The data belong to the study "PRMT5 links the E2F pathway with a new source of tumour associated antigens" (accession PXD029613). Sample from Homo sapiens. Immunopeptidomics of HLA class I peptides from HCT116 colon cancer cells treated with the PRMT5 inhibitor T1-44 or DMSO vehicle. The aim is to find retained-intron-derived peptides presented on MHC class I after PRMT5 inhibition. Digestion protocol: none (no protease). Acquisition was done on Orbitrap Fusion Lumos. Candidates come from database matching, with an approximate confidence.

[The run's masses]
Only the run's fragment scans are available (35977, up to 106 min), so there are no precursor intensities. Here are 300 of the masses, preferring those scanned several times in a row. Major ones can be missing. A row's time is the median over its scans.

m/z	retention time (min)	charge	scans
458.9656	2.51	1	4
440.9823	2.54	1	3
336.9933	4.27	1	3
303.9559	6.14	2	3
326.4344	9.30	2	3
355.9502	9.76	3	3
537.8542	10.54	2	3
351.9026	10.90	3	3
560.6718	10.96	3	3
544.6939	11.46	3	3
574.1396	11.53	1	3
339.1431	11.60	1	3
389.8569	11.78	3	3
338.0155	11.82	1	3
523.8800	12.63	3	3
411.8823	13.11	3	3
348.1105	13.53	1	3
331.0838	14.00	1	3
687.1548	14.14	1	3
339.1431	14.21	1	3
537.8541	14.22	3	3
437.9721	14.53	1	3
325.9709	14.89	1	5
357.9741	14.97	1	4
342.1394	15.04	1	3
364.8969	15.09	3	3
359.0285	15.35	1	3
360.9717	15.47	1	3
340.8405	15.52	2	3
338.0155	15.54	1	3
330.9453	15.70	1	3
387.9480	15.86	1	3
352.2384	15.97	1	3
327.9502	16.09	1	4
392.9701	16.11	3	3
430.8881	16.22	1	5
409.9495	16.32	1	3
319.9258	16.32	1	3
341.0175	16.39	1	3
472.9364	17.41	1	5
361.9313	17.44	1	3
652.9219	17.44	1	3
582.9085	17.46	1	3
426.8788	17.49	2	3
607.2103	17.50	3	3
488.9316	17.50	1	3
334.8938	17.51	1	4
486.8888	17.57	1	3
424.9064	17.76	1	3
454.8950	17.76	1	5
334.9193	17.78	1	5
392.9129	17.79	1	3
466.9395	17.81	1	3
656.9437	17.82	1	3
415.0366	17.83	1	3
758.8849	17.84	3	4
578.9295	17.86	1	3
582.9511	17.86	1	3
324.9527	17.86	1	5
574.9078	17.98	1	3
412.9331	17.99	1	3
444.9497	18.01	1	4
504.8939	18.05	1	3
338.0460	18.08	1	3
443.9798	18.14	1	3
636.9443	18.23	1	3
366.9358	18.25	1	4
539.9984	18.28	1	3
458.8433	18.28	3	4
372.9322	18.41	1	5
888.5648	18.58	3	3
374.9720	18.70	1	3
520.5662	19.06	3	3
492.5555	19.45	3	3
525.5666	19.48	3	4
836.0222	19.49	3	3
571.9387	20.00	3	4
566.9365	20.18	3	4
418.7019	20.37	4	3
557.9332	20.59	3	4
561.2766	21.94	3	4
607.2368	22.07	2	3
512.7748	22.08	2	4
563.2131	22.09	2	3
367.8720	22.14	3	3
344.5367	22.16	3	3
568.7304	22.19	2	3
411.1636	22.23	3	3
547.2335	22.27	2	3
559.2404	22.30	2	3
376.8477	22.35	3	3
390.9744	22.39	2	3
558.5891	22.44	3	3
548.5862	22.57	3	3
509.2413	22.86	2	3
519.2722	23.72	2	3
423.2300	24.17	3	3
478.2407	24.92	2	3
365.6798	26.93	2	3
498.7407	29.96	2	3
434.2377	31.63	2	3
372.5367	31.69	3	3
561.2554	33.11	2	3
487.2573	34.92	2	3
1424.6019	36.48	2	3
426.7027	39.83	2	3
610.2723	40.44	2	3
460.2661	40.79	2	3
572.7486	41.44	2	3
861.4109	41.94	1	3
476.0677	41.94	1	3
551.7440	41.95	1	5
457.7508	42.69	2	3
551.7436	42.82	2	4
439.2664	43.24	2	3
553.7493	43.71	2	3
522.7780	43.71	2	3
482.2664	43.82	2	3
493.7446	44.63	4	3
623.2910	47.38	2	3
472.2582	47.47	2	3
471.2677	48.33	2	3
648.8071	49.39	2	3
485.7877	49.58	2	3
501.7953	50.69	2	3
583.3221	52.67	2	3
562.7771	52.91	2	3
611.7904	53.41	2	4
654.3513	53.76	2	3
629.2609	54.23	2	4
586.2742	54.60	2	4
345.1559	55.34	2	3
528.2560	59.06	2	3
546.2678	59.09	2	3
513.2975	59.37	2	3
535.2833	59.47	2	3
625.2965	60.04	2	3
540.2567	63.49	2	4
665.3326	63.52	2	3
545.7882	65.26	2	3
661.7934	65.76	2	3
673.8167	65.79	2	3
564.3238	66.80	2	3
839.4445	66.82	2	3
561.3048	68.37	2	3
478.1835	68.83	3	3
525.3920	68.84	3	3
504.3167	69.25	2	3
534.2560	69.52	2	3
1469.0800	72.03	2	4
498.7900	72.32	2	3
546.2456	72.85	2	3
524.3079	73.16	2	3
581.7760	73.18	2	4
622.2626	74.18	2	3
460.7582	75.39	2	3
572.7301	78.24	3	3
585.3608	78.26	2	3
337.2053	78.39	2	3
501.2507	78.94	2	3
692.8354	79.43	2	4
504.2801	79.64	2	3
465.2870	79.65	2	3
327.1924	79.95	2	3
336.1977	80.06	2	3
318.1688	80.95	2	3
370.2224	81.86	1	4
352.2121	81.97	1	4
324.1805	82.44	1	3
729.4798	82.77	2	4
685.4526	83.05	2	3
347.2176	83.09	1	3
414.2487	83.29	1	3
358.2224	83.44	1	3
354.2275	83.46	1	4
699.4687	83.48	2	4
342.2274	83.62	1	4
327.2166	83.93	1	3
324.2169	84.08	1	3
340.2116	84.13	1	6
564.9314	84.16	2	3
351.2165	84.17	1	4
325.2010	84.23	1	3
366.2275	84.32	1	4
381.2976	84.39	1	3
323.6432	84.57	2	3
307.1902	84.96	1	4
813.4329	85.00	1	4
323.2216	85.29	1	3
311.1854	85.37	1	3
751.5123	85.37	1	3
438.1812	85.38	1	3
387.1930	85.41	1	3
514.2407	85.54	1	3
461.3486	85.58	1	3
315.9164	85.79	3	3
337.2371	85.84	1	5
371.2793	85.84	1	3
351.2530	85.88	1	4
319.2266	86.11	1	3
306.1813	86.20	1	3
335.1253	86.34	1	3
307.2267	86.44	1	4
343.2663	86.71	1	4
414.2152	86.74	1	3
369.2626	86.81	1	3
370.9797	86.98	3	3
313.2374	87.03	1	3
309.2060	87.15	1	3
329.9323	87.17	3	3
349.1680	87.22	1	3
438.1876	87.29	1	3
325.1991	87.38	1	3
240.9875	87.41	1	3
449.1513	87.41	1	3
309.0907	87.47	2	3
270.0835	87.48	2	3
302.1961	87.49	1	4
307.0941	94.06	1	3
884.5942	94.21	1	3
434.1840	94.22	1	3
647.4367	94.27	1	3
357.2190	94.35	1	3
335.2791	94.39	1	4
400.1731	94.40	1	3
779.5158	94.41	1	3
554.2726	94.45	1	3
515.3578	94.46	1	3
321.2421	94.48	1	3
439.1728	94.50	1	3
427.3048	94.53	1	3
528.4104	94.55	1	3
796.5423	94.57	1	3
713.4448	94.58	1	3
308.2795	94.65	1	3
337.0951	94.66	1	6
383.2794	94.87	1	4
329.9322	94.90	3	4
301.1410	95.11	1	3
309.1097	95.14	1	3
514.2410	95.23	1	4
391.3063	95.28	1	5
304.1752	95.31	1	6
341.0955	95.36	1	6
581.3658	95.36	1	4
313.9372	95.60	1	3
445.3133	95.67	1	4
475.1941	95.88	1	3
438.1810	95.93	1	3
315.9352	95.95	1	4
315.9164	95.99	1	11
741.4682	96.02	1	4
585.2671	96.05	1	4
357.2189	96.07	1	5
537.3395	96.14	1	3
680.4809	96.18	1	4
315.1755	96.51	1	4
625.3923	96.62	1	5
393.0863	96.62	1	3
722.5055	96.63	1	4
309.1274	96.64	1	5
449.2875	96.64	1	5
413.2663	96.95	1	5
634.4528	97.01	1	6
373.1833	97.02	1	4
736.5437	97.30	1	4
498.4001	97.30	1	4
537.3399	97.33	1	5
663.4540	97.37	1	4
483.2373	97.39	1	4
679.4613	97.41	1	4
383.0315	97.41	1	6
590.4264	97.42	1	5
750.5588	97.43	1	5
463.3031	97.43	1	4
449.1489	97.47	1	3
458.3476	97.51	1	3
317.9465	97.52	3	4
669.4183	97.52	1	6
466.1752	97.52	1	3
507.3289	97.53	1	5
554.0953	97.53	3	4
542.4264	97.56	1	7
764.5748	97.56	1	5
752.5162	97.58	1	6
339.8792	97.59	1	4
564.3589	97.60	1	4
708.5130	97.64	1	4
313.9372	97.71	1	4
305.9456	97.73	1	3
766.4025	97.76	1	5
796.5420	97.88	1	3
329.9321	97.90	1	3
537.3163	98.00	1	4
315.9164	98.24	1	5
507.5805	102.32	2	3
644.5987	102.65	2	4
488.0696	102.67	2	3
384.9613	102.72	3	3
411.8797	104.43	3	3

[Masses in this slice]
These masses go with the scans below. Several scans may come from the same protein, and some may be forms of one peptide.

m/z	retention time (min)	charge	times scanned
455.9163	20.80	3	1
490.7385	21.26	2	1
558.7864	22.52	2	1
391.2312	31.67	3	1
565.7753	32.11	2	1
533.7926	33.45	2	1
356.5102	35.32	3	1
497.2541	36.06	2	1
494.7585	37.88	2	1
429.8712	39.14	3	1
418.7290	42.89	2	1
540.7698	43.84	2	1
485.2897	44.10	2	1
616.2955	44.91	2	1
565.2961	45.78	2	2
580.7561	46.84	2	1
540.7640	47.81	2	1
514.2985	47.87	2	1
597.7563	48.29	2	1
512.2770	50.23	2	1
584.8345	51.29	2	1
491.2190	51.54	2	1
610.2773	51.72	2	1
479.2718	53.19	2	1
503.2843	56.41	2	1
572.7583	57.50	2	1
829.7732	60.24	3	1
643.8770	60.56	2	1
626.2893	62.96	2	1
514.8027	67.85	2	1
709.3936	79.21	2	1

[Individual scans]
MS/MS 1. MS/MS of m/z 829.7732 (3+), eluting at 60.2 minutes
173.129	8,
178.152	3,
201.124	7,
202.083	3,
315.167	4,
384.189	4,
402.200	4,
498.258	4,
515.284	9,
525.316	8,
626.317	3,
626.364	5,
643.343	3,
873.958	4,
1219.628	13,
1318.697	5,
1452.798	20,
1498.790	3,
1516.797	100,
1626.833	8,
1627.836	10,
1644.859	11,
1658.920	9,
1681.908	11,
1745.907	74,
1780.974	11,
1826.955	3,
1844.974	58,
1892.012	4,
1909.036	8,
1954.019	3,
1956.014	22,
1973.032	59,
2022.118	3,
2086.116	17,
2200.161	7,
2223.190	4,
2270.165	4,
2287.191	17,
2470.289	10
Peptide matches:
  SLSNLQVTQPTVGM[Oxidation]NFKTPRGPV | 99%
Protein: Small ribosomal subunit protein eS17 (RPS17, P08708)
Labelled peaks: 525.316 y5 | 626.364 y6 | 1219.628 y11 | 1318.697 y12 | 1516.797 y14 | 1644.859 y15 | 1745.907 y16 | 1844.974 y17 | 1973.032 y18 | 2086.116 y19 | 2200.161 y20 | 2287.191 y21 | 201.124 b2 | 402.200 b4 | 515.284 b5 | 643.343 b6 | 1452.798 y14-CH4SO | 1498.790 y14-H2O | 1626.833 y15-H2O | 1627.836 y15-NH3 | 1681.908 y16-CH4SO | 1780.974 y17-CH4SO | 1826.955 y17-H2O | 1909.036 y18-CH4SO | 1956.014 y18-NH3 | 2022.118 y19-CH4SO | 2223.190 y21-CH4SO | 2270.165 y21-NH3 | 384.189 b4-H2O | 498.258 b5-NH3 | 626.317 b6-NH3 | 173.129 a2 | 202.083 internal SN | 315.167 internal LSN

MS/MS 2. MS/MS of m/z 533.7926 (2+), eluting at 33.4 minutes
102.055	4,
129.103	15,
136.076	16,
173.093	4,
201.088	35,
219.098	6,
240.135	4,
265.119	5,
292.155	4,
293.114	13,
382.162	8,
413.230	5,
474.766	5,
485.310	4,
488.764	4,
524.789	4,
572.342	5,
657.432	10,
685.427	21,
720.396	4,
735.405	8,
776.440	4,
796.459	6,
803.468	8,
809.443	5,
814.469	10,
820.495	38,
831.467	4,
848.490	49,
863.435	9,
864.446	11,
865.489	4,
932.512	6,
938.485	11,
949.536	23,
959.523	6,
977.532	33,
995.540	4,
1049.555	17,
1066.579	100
Peptide matches:
  KEKVSIYEA | 99%
Protein: Plectin (PLEC, Q15149)
Labelled peaks: 219.098 y2 | 382.162 y3 | 809.443 y7 | 938.485 y8 | 485.310 b4 | 572.342 b5 | 685.427 b6 | 848.490 b7 | 977.532 b8 | 201.088 y2-H2O | 240.135 b2-H2O | 831.467 b7-NH3 | 959.523 b8-H2O | 657.432 a6 | 820.495 a7 | 949.536 a8 | 524.789 precursor-H2O(2+) | 1066.579 precursor | 102.055 E immonium | 136.076 Y immonium

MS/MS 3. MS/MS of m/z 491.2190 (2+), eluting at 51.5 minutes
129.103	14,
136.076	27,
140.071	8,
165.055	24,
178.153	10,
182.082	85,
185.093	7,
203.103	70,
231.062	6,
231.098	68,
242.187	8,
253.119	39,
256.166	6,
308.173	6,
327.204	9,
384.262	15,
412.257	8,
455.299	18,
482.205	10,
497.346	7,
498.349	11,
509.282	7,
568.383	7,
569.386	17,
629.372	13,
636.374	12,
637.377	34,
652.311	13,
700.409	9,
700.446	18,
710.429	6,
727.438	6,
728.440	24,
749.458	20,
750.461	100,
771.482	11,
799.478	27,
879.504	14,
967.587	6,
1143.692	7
Peptide matches:
  DDVAVHYY | 75%
Protein: FERM domain-containing protein 6 (FRMD6, Q96NE9), if the peptide is right
Labelled peaks: 182.082 y1 | 482.205 y3 | 652.311 y5 | 231.062 b2 | 136.076 Y immonium

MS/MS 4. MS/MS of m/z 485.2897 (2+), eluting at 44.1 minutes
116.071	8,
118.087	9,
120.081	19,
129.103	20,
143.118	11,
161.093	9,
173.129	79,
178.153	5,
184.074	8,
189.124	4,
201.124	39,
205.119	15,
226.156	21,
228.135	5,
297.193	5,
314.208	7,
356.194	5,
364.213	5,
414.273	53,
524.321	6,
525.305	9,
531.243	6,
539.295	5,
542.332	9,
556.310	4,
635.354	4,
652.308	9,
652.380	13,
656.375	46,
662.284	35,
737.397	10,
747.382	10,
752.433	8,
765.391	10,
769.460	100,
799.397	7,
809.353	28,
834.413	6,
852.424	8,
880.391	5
Peptide matches:
  SLLNQPKAV | 99%
Protein: Claspin (CLSPN, Q9HAW4)
Labelled peaks: 118.087 y1 | 189.124 y2 | 414.273 y4 | 542.332 y5 | 656.375 y6 | 769.460 y7 | 201.124 b2 | 314.208 b3 | 556.310 b5 | 525.305 y5-NH3 | 752.433 y7-NH3 | 635.354 b6-H2O | 173.129 a2 | 226.156 internal PK | 228.135 internal LN | 297.193 internal PKA | 356.194 internal LNQ

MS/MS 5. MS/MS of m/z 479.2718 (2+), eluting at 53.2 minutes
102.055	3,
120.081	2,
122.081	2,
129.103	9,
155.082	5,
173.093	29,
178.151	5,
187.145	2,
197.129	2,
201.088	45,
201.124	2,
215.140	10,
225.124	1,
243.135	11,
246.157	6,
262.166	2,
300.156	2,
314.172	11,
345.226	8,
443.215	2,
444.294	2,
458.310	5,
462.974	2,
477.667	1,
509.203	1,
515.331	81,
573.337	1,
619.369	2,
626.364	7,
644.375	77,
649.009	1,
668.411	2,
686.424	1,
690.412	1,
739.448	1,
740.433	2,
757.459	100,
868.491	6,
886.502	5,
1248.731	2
Peptide matches:
  AELEGLVRA | 99%
Protein: Vesicle-fusing ATPase (NSF, P46459)
Labelled peaks: 246.157 y2 | 345.226 y3 | 458.310 y4 | 515.331 y5 | 644.375 y6 | 757.459 y7 | 886.502 y8 | 201.088 b2 | 314.172 b3 | 443.215 b4 | 868.491 b8 | 626.364 y6-H2O | 739.448 y7-H2O | 740.433 y7-NH3 | 173.093 a2 | 215.140 internal EL-CO | 225.124 internal EL-H2O | 243.135 internal EL | 300.156 internal LEG | 102.055 E immonium

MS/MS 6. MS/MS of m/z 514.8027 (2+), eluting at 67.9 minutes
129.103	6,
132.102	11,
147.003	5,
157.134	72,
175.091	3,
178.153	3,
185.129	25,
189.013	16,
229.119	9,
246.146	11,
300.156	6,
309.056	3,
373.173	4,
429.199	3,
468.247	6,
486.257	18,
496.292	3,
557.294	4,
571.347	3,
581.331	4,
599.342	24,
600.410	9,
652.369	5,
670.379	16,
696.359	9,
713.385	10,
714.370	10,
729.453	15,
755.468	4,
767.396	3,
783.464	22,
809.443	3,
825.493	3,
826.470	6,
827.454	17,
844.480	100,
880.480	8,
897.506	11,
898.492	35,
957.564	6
Peptide matches:
  ALDEKLLNI | 99%
Protein: Cleavage and polyadenylation specificity factor subunit 1 (CPSF1, Q10570)
Labelled peaks: 132.102 y1 | 246.146 y2 | 600.410 y5 | 729.453 y6 | 844.480 y7 | 957.564 y8 | 185.129 b2 | 300.156 b3 | 429.199 b4 | 557.294 b5 | 670.379 b6 | 783.464 b7 | 897.506 b8 | 229.119 y2-NH3 | 826.470 y7-H2O | 827.454 y7-NH3 | 652.369 b6-H2O | 880.480 b8-NH3 | 157.134 a2 | 755.468 a7 | 373.173 internal DEK | 486.257 internal LDEK

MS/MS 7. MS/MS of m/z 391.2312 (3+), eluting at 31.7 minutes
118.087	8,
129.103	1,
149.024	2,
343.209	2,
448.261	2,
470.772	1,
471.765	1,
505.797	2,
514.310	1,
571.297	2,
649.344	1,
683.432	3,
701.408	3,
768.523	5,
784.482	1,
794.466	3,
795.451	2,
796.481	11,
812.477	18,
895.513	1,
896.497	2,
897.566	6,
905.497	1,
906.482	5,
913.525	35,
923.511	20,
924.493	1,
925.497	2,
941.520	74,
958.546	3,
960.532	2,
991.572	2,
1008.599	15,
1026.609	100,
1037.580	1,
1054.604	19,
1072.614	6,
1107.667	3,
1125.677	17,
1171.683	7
Peptide matches:
  EERRIKEIV | 99%
Protein: Heat shock protein HSP 90-alpha (HSP90AA1, P07900) (or a close relative)
Labelled peaks: 118.087 y1 | 571.297 b4 | 812.477 b6 | 941.520 b7 | 1054.604 b8 | 794.466 b6-H2O | 795.451 b6-NH3 | 923.511 b7-H2O | 924.493 b7-NH3 | 1037.580 b8-NH3 | 784.482 a6 | 913.525 a7 | 1026.609 a8 | 1171.683 precursor

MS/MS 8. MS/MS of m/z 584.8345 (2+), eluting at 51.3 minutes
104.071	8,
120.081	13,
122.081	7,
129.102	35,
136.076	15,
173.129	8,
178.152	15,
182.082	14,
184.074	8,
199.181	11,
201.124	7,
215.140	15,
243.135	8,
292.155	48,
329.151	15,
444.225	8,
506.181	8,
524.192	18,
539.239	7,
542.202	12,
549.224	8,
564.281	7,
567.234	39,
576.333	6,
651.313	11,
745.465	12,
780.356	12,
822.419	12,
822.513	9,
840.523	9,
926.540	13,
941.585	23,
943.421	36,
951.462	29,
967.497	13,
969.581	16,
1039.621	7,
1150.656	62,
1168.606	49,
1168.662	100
Peptide matches:
  ELEKKVLFY | 99%
Protein: Serine/threonine-protein kinase MRCK beta (CDC42BPB, Q9Y5S2)
Labelled peaks: 182.082 y1 | 329.151 y2 | 926.540 y7 | 1039.621 y8 | 243.135 b2 | 840.523 b7 | 822.513 b7-H2O | 969.581 b8-H2O | 215.140 a2 | 1168.662 precursor | 120.081 F immonium | 136.076 Y immonium

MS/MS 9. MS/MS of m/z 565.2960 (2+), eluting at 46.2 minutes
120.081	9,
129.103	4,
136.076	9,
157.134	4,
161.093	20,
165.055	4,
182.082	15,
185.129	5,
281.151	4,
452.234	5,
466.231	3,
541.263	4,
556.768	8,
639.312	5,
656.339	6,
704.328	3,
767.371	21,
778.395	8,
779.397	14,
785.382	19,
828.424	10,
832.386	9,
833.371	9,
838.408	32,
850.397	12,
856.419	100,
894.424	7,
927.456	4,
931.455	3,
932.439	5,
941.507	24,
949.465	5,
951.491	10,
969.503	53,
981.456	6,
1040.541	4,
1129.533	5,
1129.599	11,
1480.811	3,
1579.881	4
Peptide matches:
  EEERLQAIAA | 90%
Protein: snRNA-activating protein complex subunit 4 (SNAPC4, Q5SXM2)
Labelled peaks: 161.093 y2 | 785.382 b6 | 856.419 b7 | 969.503 b8 | 1040.541 b9 | 639.312 b5-H2O | 767.371 b6-H2O | 838.408 b7-H2O | 951.491 b8-H2O | 828.424 a7 | 941.507 a8 | 157.134 internal AI-CO | 185.129 internal AI

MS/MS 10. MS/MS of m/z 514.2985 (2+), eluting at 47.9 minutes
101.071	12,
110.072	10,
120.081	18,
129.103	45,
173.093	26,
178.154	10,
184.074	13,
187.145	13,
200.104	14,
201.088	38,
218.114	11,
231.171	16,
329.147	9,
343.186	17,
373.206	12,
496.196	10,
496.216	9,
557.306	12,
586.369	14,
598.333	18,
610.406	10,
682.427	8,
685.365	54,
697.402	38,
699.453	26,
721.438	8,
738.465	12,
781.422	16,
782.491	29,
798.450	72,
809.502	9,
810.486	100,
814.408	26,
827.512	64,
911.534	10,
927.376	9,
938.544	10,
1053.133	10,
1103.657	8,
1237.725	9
Peptide matches:
  AEQLRVLQA | 99%
Protein: Zinc fingers and homeoboxes protein 1 (ZHX1, Q9UKY1)
Labelled peaks: 218.114 y2 | 586.369 y5 | 699.453 y6 | 827.512 y7 | 201.088 b2 | 329.147 b3 | 598.333 b5 | 697.402 b6 | 810.486 b7 | 938.544 b8 | 200.104 y2-H2O | 682.427 y6-NH3 | 173.093 a2 | 782.491 a7 | 101.071 Q immonium

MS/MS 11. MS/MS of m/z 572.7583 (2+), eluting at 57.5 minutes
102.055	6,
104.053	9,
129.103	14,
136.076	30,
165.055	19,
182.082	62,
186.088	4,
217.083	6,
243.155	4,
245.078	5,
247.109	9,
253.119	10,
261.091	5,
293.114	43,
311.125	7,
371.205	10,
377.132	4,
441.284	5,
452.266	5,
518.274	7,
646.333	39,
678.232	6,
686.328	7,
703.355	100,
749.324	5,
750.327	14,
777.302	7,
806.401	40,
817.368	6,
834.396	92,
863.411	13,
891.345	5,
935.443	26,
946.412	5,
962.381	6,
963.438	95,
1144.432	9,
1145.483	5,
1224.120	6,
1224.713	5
Peptide matches:
  RVDFQGMEY | 99%
Protein: Eukaryotic peptide chain release factor subunit 1 (ETF1, P62495)
Labelled peaks: 182.082 y1 | 311.125 y2 | 371.205 b3 | 518.274 b4 | 646.333 b5 | 703.355 b6 | 834.396 b7 | 963.438 b8 | 293.114 y2-H2O | 686.328 b6-NH3 | 817.368 b7-NH3 | 946.412 b8-NH3 | 806.401 a7 | 935.443 a8 | 186.088 internal QG | 261.091 internal ME | 102.055 E immonium | 104.053 M immonium | 136.076 Y immonium

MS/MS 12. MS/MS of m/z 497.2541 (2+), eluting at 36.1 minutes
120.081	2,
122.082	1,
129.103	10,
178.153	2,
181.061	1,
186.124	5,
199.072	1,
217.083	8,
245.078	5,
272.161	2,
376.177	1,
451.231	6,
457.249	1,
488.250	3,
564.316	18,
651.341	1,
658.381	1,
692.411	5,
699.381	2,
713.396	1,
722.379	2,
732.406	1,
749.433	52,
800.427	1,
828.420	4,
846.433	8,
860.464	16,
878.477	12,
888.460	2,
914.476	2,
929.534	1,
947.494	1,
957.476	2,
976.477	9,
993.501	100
Peptide matches:
  DEGKIREF | 99%
Protein: Chromodomain-helicase-DNA-binding protein 8 (CHD8, Q9HCK8)
Labelled peaks: 451.231 y3 | 564.316 y4 | 692.411 y5 | 749.433 y6 | 878.477 y7 | 245.078 b2 | 699.381 b6 | 828.420 b7 | 732.406 y6-NH3 | 860.464 y7-H2O | 217.083 a2 | 800.427 a7 | 488.250 precursor-H2O(2+) | 993.501 precursor | 186.124 internal GK | 120.081 F immonium

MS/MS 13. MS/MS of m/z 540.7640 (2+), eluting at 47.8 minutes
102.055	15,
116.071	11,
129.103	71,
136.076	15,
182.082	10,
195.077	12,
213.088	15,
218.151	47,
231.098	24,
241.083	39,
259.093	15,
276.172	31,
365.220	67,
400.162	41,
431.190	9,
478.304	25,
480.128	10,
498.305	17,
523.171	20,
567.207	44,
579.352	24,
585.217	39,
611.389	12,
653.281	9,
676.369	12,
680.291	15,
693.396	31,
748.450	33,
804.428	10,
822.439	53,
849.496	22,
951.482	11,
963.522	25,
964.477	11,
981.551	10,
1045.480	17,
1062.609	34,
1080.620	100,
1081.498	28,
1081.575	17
Peptide matches:
  EEENTIFKA | 99%
Protein: Interferon regulatory factor 6 (IRF6, O14896)
Labelled peaks: 218.151 y2 | 365.220 y3 | 478.304 y4 | 579.352 y5 | 693.396 y6 | 822.439 y7 | 951.482 y8 | 259.093 b2 | 676.369 y6-NH3 | 804.428 y7-H2O | 241.083 b2-H2O | 585.217 b5-H2O | 102.055 a1 | 231.098 a2

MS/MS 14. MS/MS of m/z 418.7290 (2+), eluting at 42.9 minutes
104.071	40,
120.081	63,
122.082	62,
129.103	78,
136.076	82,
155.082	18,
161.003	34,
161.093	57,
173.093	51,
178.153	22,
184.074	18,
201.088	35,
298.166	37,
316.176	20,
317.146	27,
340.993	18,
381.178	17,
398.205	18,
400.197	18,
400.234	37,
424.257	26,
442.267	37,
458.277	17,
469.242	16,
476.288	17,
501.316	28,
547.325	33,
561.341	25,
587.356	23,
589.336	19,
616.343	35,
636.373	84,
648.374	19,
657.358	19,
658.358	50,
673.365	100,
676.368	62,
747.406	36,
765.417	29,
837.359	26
Peptide matches:
  AEKLFSAA | 99%
Protein: Leucine-rich repeat-containing protein 42 (LRRC42, Q9Y546)
Labelled peaks: 161.093 y2 | 636.373 y6 | 765.417 y7 | 201.088 b2 | 442.267 b4 | 589.336 b5 | 676.368 b6 | 747.406 b7 | 424.257 b4-H2O | 658.358 b6-H2O | 173.093 a2 | 561.341 a5 | 648.374 a6 | 476.288 internal KLFS | 120.081 F immonium

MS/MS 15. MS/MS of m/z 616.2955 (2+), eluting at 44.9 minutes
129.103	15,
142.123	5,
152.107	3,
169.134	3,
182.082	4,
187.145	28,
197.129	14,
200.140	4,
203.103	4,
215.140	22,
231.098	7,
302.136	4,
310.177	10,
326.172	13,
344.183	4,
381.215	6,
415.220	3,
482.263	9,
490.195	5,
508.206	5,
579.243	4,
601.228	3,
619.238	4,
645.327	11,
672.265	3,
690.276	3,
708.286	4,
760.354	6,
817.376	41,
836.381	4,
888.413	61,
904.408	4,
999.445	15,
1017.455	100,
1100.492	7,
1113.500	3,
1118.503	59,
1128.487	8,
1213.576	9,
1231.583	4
Peptide matches:
  LTEAGDYTAKY | 99%
Protein: Beta-galactosidase-1-like protein 2 (GLB1L2, Q8IW92)
Labelled peaks: 182.082 y1 | 310.177 y2 | 381.215 y3 | 482.263 y4 | 645.327 y5 | 760.354 y6 | 817.376 y7 | 888.413 y8 | 1017.455 y9 | 1118.503 y10 | 215.140 b2 | 344.183 b3 | 415.220 b4 | 999.445 y9-H2O | 1100.492 y10-H2O | 197.129 b2-H2O | 326.172 b3-H2O | 904.408 b9-H2O | 187.145 a2 | 1231.583 precursor | 200.140 internal AK | 203.103 internal TE-CO | 231.098 internal TE | 302.136 internal TEA

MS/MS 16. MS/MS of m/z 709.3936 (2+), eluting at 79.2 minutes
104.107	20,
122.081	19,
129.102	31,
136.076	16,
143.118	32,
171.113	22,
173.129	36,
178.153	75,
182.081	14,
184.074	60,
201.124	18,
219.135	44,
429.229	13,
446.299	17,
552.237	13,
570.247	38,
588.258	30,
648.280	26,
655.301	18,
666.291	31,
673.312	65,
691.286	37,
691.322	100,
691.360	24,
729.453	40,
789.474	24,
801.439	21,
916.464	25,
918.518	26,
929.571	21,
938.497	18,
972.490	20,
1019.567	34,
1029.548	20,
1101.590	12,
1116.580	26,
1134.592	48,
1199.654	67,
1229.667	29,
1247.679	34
Peptide matches:
  GILDTETLEKVSI | 99%
Protein: Plectin (PLEC, Q15149)
Labelled peaks: 219.135 y2 | 446.299 y4 | 789.474 y7 | 918.518 y8 | 1019.567 y9 | 1134.592 y10 | 1247.679 y11 | 171.113 b2 | 972.490 b9 | 1199.654 b11 | 201.124 y2-H2O | 1116.580 y10-H2O | 1229.667 y11-H2O | 143.118 a2

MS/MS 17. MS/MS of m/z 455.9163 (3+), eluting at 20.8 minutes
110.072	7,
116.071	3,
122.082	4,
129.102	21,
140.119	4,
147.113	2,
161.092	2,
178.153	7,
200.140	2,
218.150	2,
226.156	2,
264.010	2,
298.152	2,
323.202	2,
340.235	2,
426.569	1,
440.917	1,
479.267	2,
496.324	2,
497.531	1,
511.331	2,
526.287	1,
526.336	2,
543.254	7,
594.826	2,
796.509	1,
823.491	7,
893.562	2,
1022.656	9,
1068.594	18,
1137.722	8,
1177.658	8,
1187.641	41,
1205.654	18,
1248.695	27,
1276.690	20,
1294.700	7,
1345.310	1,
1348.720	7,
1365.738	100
Peptide matches:
  REQELRQKHAA | 90%
Protein: Serine/threonine-protein kinase TAO2 (TAOK2, Q9UL54)
Labelled peaks: 161.092 y2 | 298.152 y3 | 823.491 y7 | 543.254 b4 | 1068.594 b8 | 1205.654 b9 | 1276.690 b10 | 526.287 b8-NH3(2+) | 1187.641 b9-H2O | 1177.658 a9 | 1248.695 a10 | 1365.738 precursor | 110.072 H immonium

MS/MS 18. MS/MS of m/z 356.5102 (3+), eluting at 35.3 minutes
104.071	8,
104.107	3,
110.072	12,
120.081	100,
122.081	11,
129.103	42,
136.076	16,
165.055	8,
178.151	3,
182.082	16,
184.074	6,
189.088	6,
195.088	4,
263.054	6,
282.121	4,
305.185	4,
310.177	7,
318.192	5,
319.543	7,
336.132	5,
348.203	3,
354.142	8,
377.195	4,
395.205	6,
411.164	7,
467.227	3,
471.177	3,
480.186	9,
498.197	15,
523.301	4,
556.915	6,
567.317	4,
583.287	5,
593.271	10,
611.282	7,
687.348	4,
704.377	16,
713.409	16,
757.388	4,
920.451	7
Peptide matches:
  FSEHGSLKY | 99%
Protein: Delta-1-pyrroline-5-carboxylate synthase (ALDH18A1, P54886)
Labelled peaks: 182.082 y1 | 310.177 y2 | 567.317 y5 | 704.377 y6 | 920.451 y8 | 687.348 y6-NH3 | 195.088 internal HG | 282.121 internal HGS | 336.132 internal SEH-H2O | 354.142 internal SEH | 395.205 internal HGSL | 411.164 internal SEHG | 110.072 H immonium | 120.081 F immonium | 136.076 Y immonium

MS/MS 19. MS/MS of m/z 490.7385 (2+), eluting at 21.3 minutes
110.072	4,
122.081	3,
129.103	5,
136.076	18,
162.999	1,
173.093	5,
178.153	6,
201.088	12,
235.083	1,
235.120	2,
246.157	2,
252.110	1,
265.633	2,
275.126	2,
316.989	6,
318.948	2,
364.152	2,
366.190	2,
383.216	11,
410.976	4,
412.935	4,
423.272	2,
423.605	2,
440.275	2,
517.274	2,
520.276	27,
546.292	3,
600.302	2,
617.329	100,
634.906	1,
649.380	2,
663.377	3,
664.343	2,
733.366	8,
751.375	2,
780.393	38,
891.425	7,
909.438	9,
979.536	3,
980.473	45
Peptide matches:
  AEYPHHRA | 99%
Protein: Protein Jade-3 (JADE3, Q92613)
Labelled peaks: 246.157 y2 | 383.216 y3 | 520.276 y4 | 617.329 y5 | 780.393 y6 | 909.438 y7 | 201.088 b2 | 364.152 b3 | 891.425 b7 | 366.190 y3-NH3 | 600.302 y5-NH3 | 173.093 a2 | 980.473 precursor | 235.120 internal PH | 275.126 internal HH | 110.072 H immonium | 136.076 Y immonium

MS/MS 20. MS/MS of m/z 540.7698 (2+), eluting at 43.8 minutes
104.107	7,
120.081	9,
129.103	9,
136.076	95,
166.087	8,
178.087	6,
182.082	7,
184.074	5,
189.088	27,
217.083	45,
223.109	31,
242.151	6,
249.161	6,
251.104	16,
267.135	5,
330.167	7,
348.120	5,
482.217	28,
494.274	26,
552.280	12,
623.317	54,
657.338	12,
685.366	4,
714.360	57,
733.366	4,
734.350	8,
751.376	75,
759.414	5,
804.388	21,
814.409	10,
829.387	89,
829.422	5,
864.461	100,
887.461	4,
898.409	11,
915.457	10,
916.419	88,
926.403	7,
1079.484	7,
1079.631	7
Peptide matches:
  SELQARETF | 99%
Protein: Plectin (PLEC, Q15149)
Labelled peaks: 166.087 y1 | 267.135 y2 | 552.280 y4 | 623.317 y5 | 751.376 y6 | 864.461 y7 | 217.083 b2 | 330.167 b3 | 685.366 b6 | 814.409 b7 | 915.457 b8 | 733.366 y6-H2O | 734.350 y6-NH3 | 189.088 a2 | 887.461 a8 | 242.151 internal LQ | 120.081 F immonium
Probable co-eluting peptide: YSDGYGRVY (2+), giving 182.082 y1 | 251.104 b2 | 494.274 y4 | 657.338 y5 | 714.360 y6 | 829.387 y7 | 898.409 b8 | 916.419 y8

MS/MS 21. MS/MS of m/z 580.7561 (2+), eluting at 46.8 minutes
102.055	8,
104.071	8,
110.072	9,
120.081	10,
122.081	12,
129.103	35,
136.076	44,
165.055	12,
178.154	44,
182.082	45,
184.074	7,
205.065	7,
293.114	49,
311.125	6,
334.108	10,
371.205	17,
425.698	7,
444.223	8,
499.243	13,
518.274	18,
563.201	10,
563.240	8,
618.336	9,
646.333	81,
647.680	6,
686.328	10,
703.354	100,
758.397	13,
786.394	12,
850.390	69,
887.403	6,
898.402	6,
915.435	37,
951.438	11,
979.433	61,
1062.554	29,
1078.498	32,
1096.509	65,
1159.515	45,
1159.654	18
Compared with scan 11, the neutral mass is about 16.00 Da heavier. Shared peaks include that scan's b3, b4, b5, b6, y1 and y2. Moved by the same mass: that scan's b7 to 850.390, b8 to 979.433.
Peptide matches:
  RVDFQGM[Oxidation]EY | 99%
Protein: Eukaryotic peptide chain release factor subunit 1 (ETF1, P62495)
Labelled peaks: 182.082 y1 | 311.125 y2 | 371.205 b3 | 518.274 b4 | 646.333 b5 | 703.354 b6 | 850.390 b7 | 425.698 b7(2+) | 979.433 b8 | 293.114 y2-H2O | 686.328 b6-NH3 | 786.394 b7-CH4SO | 915.435 b8-CH4SO | 618.336 a5 | 951.438 a8 | 205.065 internal GM[Oxidation] | 334.108 internal GM[Oxidation]E | 102.055 E immonium | 120.081 F immonium | 136.076 Y immonium

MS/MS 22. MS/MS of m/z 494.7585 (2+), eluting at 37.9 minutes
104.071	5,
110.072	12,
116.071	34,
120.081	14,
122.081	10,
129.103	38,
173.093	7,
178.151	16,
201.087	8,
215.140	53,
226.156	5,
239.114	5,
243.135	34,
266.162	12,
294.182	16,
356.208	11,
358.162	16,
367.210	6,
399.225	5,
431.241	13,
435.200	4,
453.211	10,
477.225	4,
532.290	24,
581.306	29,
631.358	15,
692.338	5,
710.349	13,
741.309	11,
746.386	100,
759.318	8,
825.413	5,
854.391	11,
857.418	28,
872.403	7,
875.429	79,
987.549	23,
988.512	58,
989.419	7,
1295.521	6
Peptide matches:
  LEDVTHKF | 99%
Protein: Inositol polyphosphate multikinase (IPMK, Q8NFU5)
Labelled peaks: 294.182 y2 | 431.241 y3 | 532.290 y4 | 631.358 y5 | 746.386 y6 | 875.429 y7 | 243.135 b2 | 358.162 b3 | 857.418 y7-H2O | 215.140 a2 | 988.512 precursor | 239.114 internal TH | 266.162 internal HK | 367.210 internal THK | 453.211 internal DVTH | 110.072 H immonium | 120.081 F immonium

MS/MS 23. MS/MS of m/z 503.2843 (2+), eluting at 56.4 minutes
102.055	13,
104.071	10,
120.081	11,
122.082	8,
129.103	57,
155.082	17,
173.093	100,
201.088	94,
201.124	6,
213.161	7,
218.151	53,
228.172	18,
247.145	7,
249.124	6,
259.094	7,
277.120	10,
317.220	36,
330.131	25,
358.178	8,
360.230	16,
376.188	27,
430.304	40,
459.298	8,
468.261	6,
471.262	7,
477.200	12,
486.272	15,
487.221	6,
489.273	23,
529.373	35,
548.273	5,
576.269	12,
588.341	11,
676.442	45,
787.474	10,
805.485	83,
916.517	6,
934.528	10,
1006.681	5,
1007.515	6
Peptide matches:
  AEEFVIVKA | 99%
Protein: Phosphoinositide 3-kinase regulatory subunit 4 (PIK3R4, Q99570)
Labelled peaks: 218.151 y2 | 317.220 y3 | 430.304 y4 | 529.373 y5 | 676.442 y6 | 805.485 y7 | 934.528 y8 | 201.088 b2 | 330.131 b3 | 477.200 b4 | 576.269 b5 | 916.517 b8 | 201.124 y2-NH3 | 787.474 y7-H2O | 173.093 a2 | 548.273 a5 | 213.161 internal VI | 228.172 internal VK | 247.145 internal FV | 249.124 internal EF-CO | 259.094 internal EE | 277.120 internal EF | 358.178 internal EFV-H2O | 360.230 internal FVI | 376.188 internal EFV | 459.298 internal FVIV | 489.273 internal EFVI | 102.055 E immonium | 120.081 F immonium

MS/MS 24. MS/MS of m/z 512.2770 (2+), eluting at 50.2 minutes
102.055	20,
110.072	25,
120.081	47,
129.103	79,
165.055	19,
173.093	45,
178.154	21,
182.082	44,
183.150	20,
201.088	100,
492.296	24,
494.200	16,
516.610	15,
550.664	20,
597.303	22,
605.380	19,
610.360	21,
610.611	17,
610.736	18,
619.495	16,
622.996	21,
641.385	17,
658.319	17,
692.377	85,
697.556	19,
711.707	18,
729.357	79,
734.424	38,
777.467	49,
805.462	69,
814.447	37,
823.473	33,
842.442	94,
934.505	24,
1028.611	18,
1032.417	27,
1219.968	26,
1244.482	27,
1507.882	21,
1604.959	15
Peptide matches:
  AELIHQIEA | 99%
Protein: Centrosomal protein of 290 kDa (CEP290, O15078)
Labelled peaks: 597.303 y5 | 823.473 y7 | 201.088 b2 | 692.377 b6 | 805.462 b7 | 934.505 b8 | 173.093 a2 | 777.467 a7 | 492.296 internal LIHQ | 102.055 E immonium | 110.072 H immonium

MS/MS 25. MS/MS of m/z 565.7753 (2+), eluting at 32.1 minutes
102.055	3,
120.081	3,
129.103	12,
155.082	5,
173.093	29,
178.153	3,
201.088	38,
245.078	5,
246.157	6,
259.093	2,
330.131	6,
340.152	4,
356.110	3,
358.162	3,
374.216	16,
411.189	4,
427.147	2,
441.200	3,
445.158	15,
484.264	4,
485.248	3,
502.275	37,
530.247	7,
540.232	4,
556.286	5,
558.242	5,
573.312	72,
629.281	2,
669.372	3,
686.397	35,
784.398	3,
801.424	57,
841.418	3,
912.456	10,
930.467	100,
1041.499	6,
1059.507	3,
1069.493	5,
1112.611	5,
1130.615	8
Peptide matches:
  AEEDLAQQRA | 99%
Protein: Plectin (PLEC, Q15149)
Labelled peaks: 246.157 y2 | 374.216 y3 | 502.275 y4 | 573.312 y5 | 686.397 y6 | 801.424 y7 | 930.467 y8 | 1059.507 y9 | 201.088 b2 | 330.131 b3 | 445.158 b4 | 558.242 b5 | 629.281 b6 | 1041.499 b9 | 484.264 y4-H2O | 485.248 y4-NH3 | 556.286 y5-NH3 | 669.372 y6-NH3 | 784.398 y7-NH3 | 912.456 y8-H2O | 427.147 b4-H2O | 540.232 b5-H2O | 173.093 a2 | 530.247 a5 | 245.078 internal ED | 259.093 internal EE | 340.152 internal EDL-H2O | 358.162 internal EDL | 102.055 E immonium

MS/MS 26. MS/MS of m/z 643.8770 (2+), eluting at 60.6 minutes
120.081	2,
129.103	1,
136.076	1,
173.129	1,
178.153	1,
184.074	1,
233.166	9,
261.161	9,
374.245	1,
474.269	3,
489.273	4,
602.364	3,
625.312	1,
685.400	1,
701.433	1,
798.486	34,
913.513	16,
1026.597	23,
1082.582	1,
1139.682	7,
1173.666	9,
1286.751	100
Peptide matches:
  FLLDPVKGERL | 99%
Protein: Plectin (PLEC, Q15149)
Labelled peaks: 474.269 y4 | 602.364 y5 | 701.433 y6 | 798.486 y7 | 913.513 y8 | 1026.597 y9 | 1139.682 y10 | 261.161 b2 | 374.245 b3 | 489.273 b4 | 685.400 b6 | 233.166 a2 | 1286.751 precursor | 120.081 F immonium

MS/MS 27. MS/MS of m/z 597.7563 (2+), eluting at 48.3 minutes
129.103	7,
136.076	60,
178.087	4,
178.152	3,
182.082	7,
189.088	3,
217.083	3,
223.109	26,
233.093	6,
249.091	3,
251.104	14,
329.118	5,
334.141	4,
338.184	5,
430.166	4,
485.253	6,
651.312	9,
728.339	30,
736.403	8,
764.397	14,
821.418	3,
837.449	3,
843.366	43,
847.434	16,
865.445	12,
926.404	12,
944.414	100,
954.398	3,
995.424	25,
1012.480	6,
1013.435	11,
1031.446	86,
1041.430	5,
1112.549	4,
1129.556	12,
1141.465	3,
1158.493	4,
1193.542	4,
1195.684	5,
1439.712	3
Peptide matches:
  YSTDENFRY | 99%
Protein: Interferon-induced helicase C domain-containing protein 1 (IFIH1, Q9BYX4)
Labelled peaks: 182.082 y1 | 338.184 y2 | 485.253 y3 | 728.339 y5 | 843.366 y6 | 944.414 y7 | 1031.446 y8 | 251.104 b2 | 1013.435 b8 | 926.404 y7-H2O | 233.093 b2-H2O | 334.141 b3-H2O | 995.424 b8-H2O | 223.109 a2 | 189.088 internal ST | 217.083 internal TD | 136.076 Y immonium

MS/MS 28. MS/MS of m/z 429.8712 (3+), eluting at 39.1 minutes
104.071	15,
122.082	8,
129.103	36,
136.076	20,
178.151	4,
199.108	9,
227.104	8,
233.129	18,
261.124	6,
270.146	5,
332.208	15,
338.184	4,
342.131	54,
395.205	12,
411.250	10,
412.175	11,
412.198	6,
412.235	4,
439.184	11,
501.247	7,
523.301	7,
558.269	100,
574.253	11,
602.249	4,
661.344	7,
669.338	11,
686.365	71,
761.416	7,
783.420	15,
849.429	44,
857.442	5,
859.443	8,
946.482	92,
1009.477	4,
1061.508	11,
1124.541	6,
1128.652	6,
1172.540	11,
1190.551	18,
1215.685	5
Peptide matches:
  PEDPYKGYRY | 99%
Protein: Acetyl-CoA carboxylase 1 (ACACA, Q13085)
Labelled peaks: 338.184 y2 | 501.247 y3 | 558.269 y4 | 686.365 y5 | 849.429 y6 | 946.482 y7 | 1061.508 y8 | 1190.551 y9 | 227.104 b2 | 342.131 b3 | 439.184 b4 | 602.249 b5 | 669.338 y5-NH3 | 1172.540 y9-H2O | 199.108 a2 | 574.253 a5 | 233.129 internal PY-CO | 261.124 internal PY | 136.076 Y immonium

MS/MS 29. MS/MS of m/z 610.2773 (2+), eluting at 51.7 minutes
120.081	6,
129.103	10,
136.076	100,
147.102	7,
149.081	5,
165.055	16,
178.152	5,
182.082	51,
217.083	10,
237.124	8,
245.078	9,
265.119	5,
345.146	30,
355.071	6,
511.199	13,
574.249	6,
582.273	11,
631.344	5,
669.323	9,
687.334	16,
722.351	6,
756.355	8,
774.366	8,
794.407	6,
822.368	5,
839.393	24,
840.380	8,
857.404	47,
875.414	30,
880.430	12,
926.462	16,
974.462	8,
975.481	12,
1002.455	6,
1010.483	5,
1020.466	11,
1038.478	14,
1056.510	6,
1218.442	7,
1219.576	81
Peptide matches:
  DENKSLSTYY | 99%
Protein: Mitogen-activated protein kinase kinase kinase 7 (MAP3K7, O43318)
Labelled peaks: 182.082 y1 | 345.146 y2 | 975.481 y8 | 245.078 b2 | 574.249 b5 | 687.334 b6 | 774.366 b7 | 875.414 b8 | 1038.478 b9 | 669.323 b6-H2O | 756.355 b7-H2O | 857.404 b8-H2O | 1020.466 b9-H2O | 217.083 a2 | 1010.483 a9 | 237.124 internal TY-CO | 265.119 internal TY | 136.076 Y immonium

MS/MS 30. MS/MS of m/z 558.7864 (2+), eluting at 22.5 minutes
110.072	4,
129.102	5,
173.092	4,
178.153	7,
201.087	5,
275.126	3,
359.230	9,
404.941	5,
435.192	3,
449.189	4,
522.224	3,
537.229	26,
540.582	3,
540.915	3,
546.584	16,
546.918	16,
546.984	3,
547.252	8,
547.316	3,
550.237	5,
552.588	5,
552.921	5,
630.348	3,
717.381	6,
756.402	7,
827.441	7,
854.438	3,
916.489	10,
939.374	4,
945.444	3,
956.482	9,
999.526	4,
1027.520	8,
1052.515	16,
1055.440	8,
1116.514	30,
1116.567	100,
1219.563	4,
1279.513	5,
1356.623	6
Peptide matches:
  AEAERKAAEAA | 90%
Protein: MORF4 family associated protein 1 like 2 (MRFAP1L2, B2RBV5)
Labelled peaks: 916.489 y9 | 201.087 b2 | 756.402 b7 | 827.441 b8 | 956.482 b9 | 1027.520 b10 | 173.092 a2 | 999.526 a10 | 1116.567 precursor

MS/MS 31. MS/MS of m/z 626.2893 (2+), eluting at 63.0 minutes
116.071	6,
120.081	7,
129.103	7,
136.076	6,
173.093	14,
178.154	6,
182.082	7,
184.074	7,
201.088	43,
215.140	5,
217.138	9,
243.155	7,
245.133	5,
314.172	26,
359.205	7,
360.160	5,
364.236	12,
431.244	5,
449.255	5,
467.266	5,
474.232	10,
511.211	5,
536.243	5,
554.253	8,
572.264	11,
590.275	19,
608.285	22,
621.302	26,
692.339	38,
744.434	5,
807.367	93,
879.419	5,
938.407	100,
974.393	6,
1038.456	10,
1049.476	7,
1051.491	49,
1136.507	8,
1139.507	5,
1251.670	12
Peptide matches:
  AEIMDAFDRSP | 99%
Protein: Bcl-2-related ovarian killer protein (BOK, Q9UMX3)
Labelled peaks: 116.071 y1 | 359.205 y3 | 474.232 y4 | 621.302 y5 | 692.339 y6 | 807.367 y7 | 938.407 y8 | 1051.491 y9 | 201.088 b2 | 314.172 b3 | 1049.476 b9 | 1136.507 b10 | 173.093 a2 | 217.138 internal IM-CO | 245.133 internal IM | 360.160 internal IMD | 120.081 F immonium

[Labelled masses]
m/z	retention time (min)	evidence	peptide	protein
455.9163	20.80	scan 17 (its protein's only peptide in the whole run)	REQELRQKHAA	TAOK2 (rests on one peptide)
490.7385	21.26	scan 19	AEYPHHRA	JADE3
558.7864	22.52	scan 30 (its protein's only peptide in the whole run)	AEAERKAAEAA	MRFAP1L2 (rests on one peptide)
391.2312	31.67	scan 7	EERRIKEIV	HSP90AA1 (or a close relative)
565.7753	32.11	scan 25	AEEDLAQQRA	PLEC
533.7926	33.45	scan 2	KEKVSIYEA	PLEC
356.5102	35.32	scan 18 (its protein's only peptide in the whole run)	FSEHGSLKY	ALDH18A1 (rests on one peptide)
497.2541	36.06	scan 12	DEGKIREF	CHD8
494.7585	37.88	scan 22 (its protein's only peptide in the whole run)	LEDVTHKF	IPMK (rests on one peptide)
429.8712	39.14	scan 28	PEDPYKGYRY	ACACA
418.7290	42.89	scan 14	AEKLFSAA	LRRC42
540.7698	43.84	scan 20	SELQARETF	PLEC
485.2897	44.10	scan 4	SLLNQPKAV	CLSPN
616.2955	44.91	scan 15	LTEAGDYTAKY	GLB1L2
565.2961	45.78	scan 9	EEERLQAIAA	SNAPC4
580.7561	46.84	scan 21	RVDFQGM[Oxidation]EY	ETF1
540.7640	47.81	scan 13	EEENTIFKA	IRF6
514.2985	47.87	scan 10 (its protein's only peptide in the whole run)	AEQLRVLQA	ZHX1 (rests on one peptide)
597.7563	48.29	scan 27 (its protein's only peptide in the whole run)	YSTDENFRY	IFIH1 (rests on one peptide)
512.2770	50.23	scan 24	AELIHQIEA	CEP290
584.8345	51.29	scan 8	ELEKKVLFY	CDC42BPB
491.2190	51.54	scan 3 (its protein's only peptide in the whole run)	DDVAVHYY (uncertain)	FRMD6, if the peptide is right (rests on one peptide)
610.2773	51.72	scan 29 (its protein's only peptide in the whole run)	DENKSLSTYY	MAP3K7 (rests on one peptide)
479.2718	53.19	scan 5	AELEGLVRA	NSF
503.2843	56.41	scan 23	AEEFVIVKA	PIK3R4
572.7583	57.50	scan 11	RVDFQGMEY	ETF1
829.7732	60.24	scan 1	SLSNLQVTQPTVGM[Oxidation]NFKTPRGPV	RPS17
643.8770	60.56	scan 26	FLLDPVKGERL	PLEC
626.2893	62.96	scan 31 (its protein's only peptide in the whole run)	AEIMDAFDRSP	BOK (rests on one peptide)
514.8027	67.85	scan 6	ALDEKLLNI	CPSF1
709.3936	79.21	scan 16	GILDTETLEKVSI	PLEC

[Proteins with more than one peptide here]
- Scans 2, 16, 20, 25 and 26: 5 peptides of Plectin (PLEC, Q15149). These scans cover residues 2434-2443, 3363-3371, 3503-3511, 3869-3879 and 4419-4431 of its 4684 residues.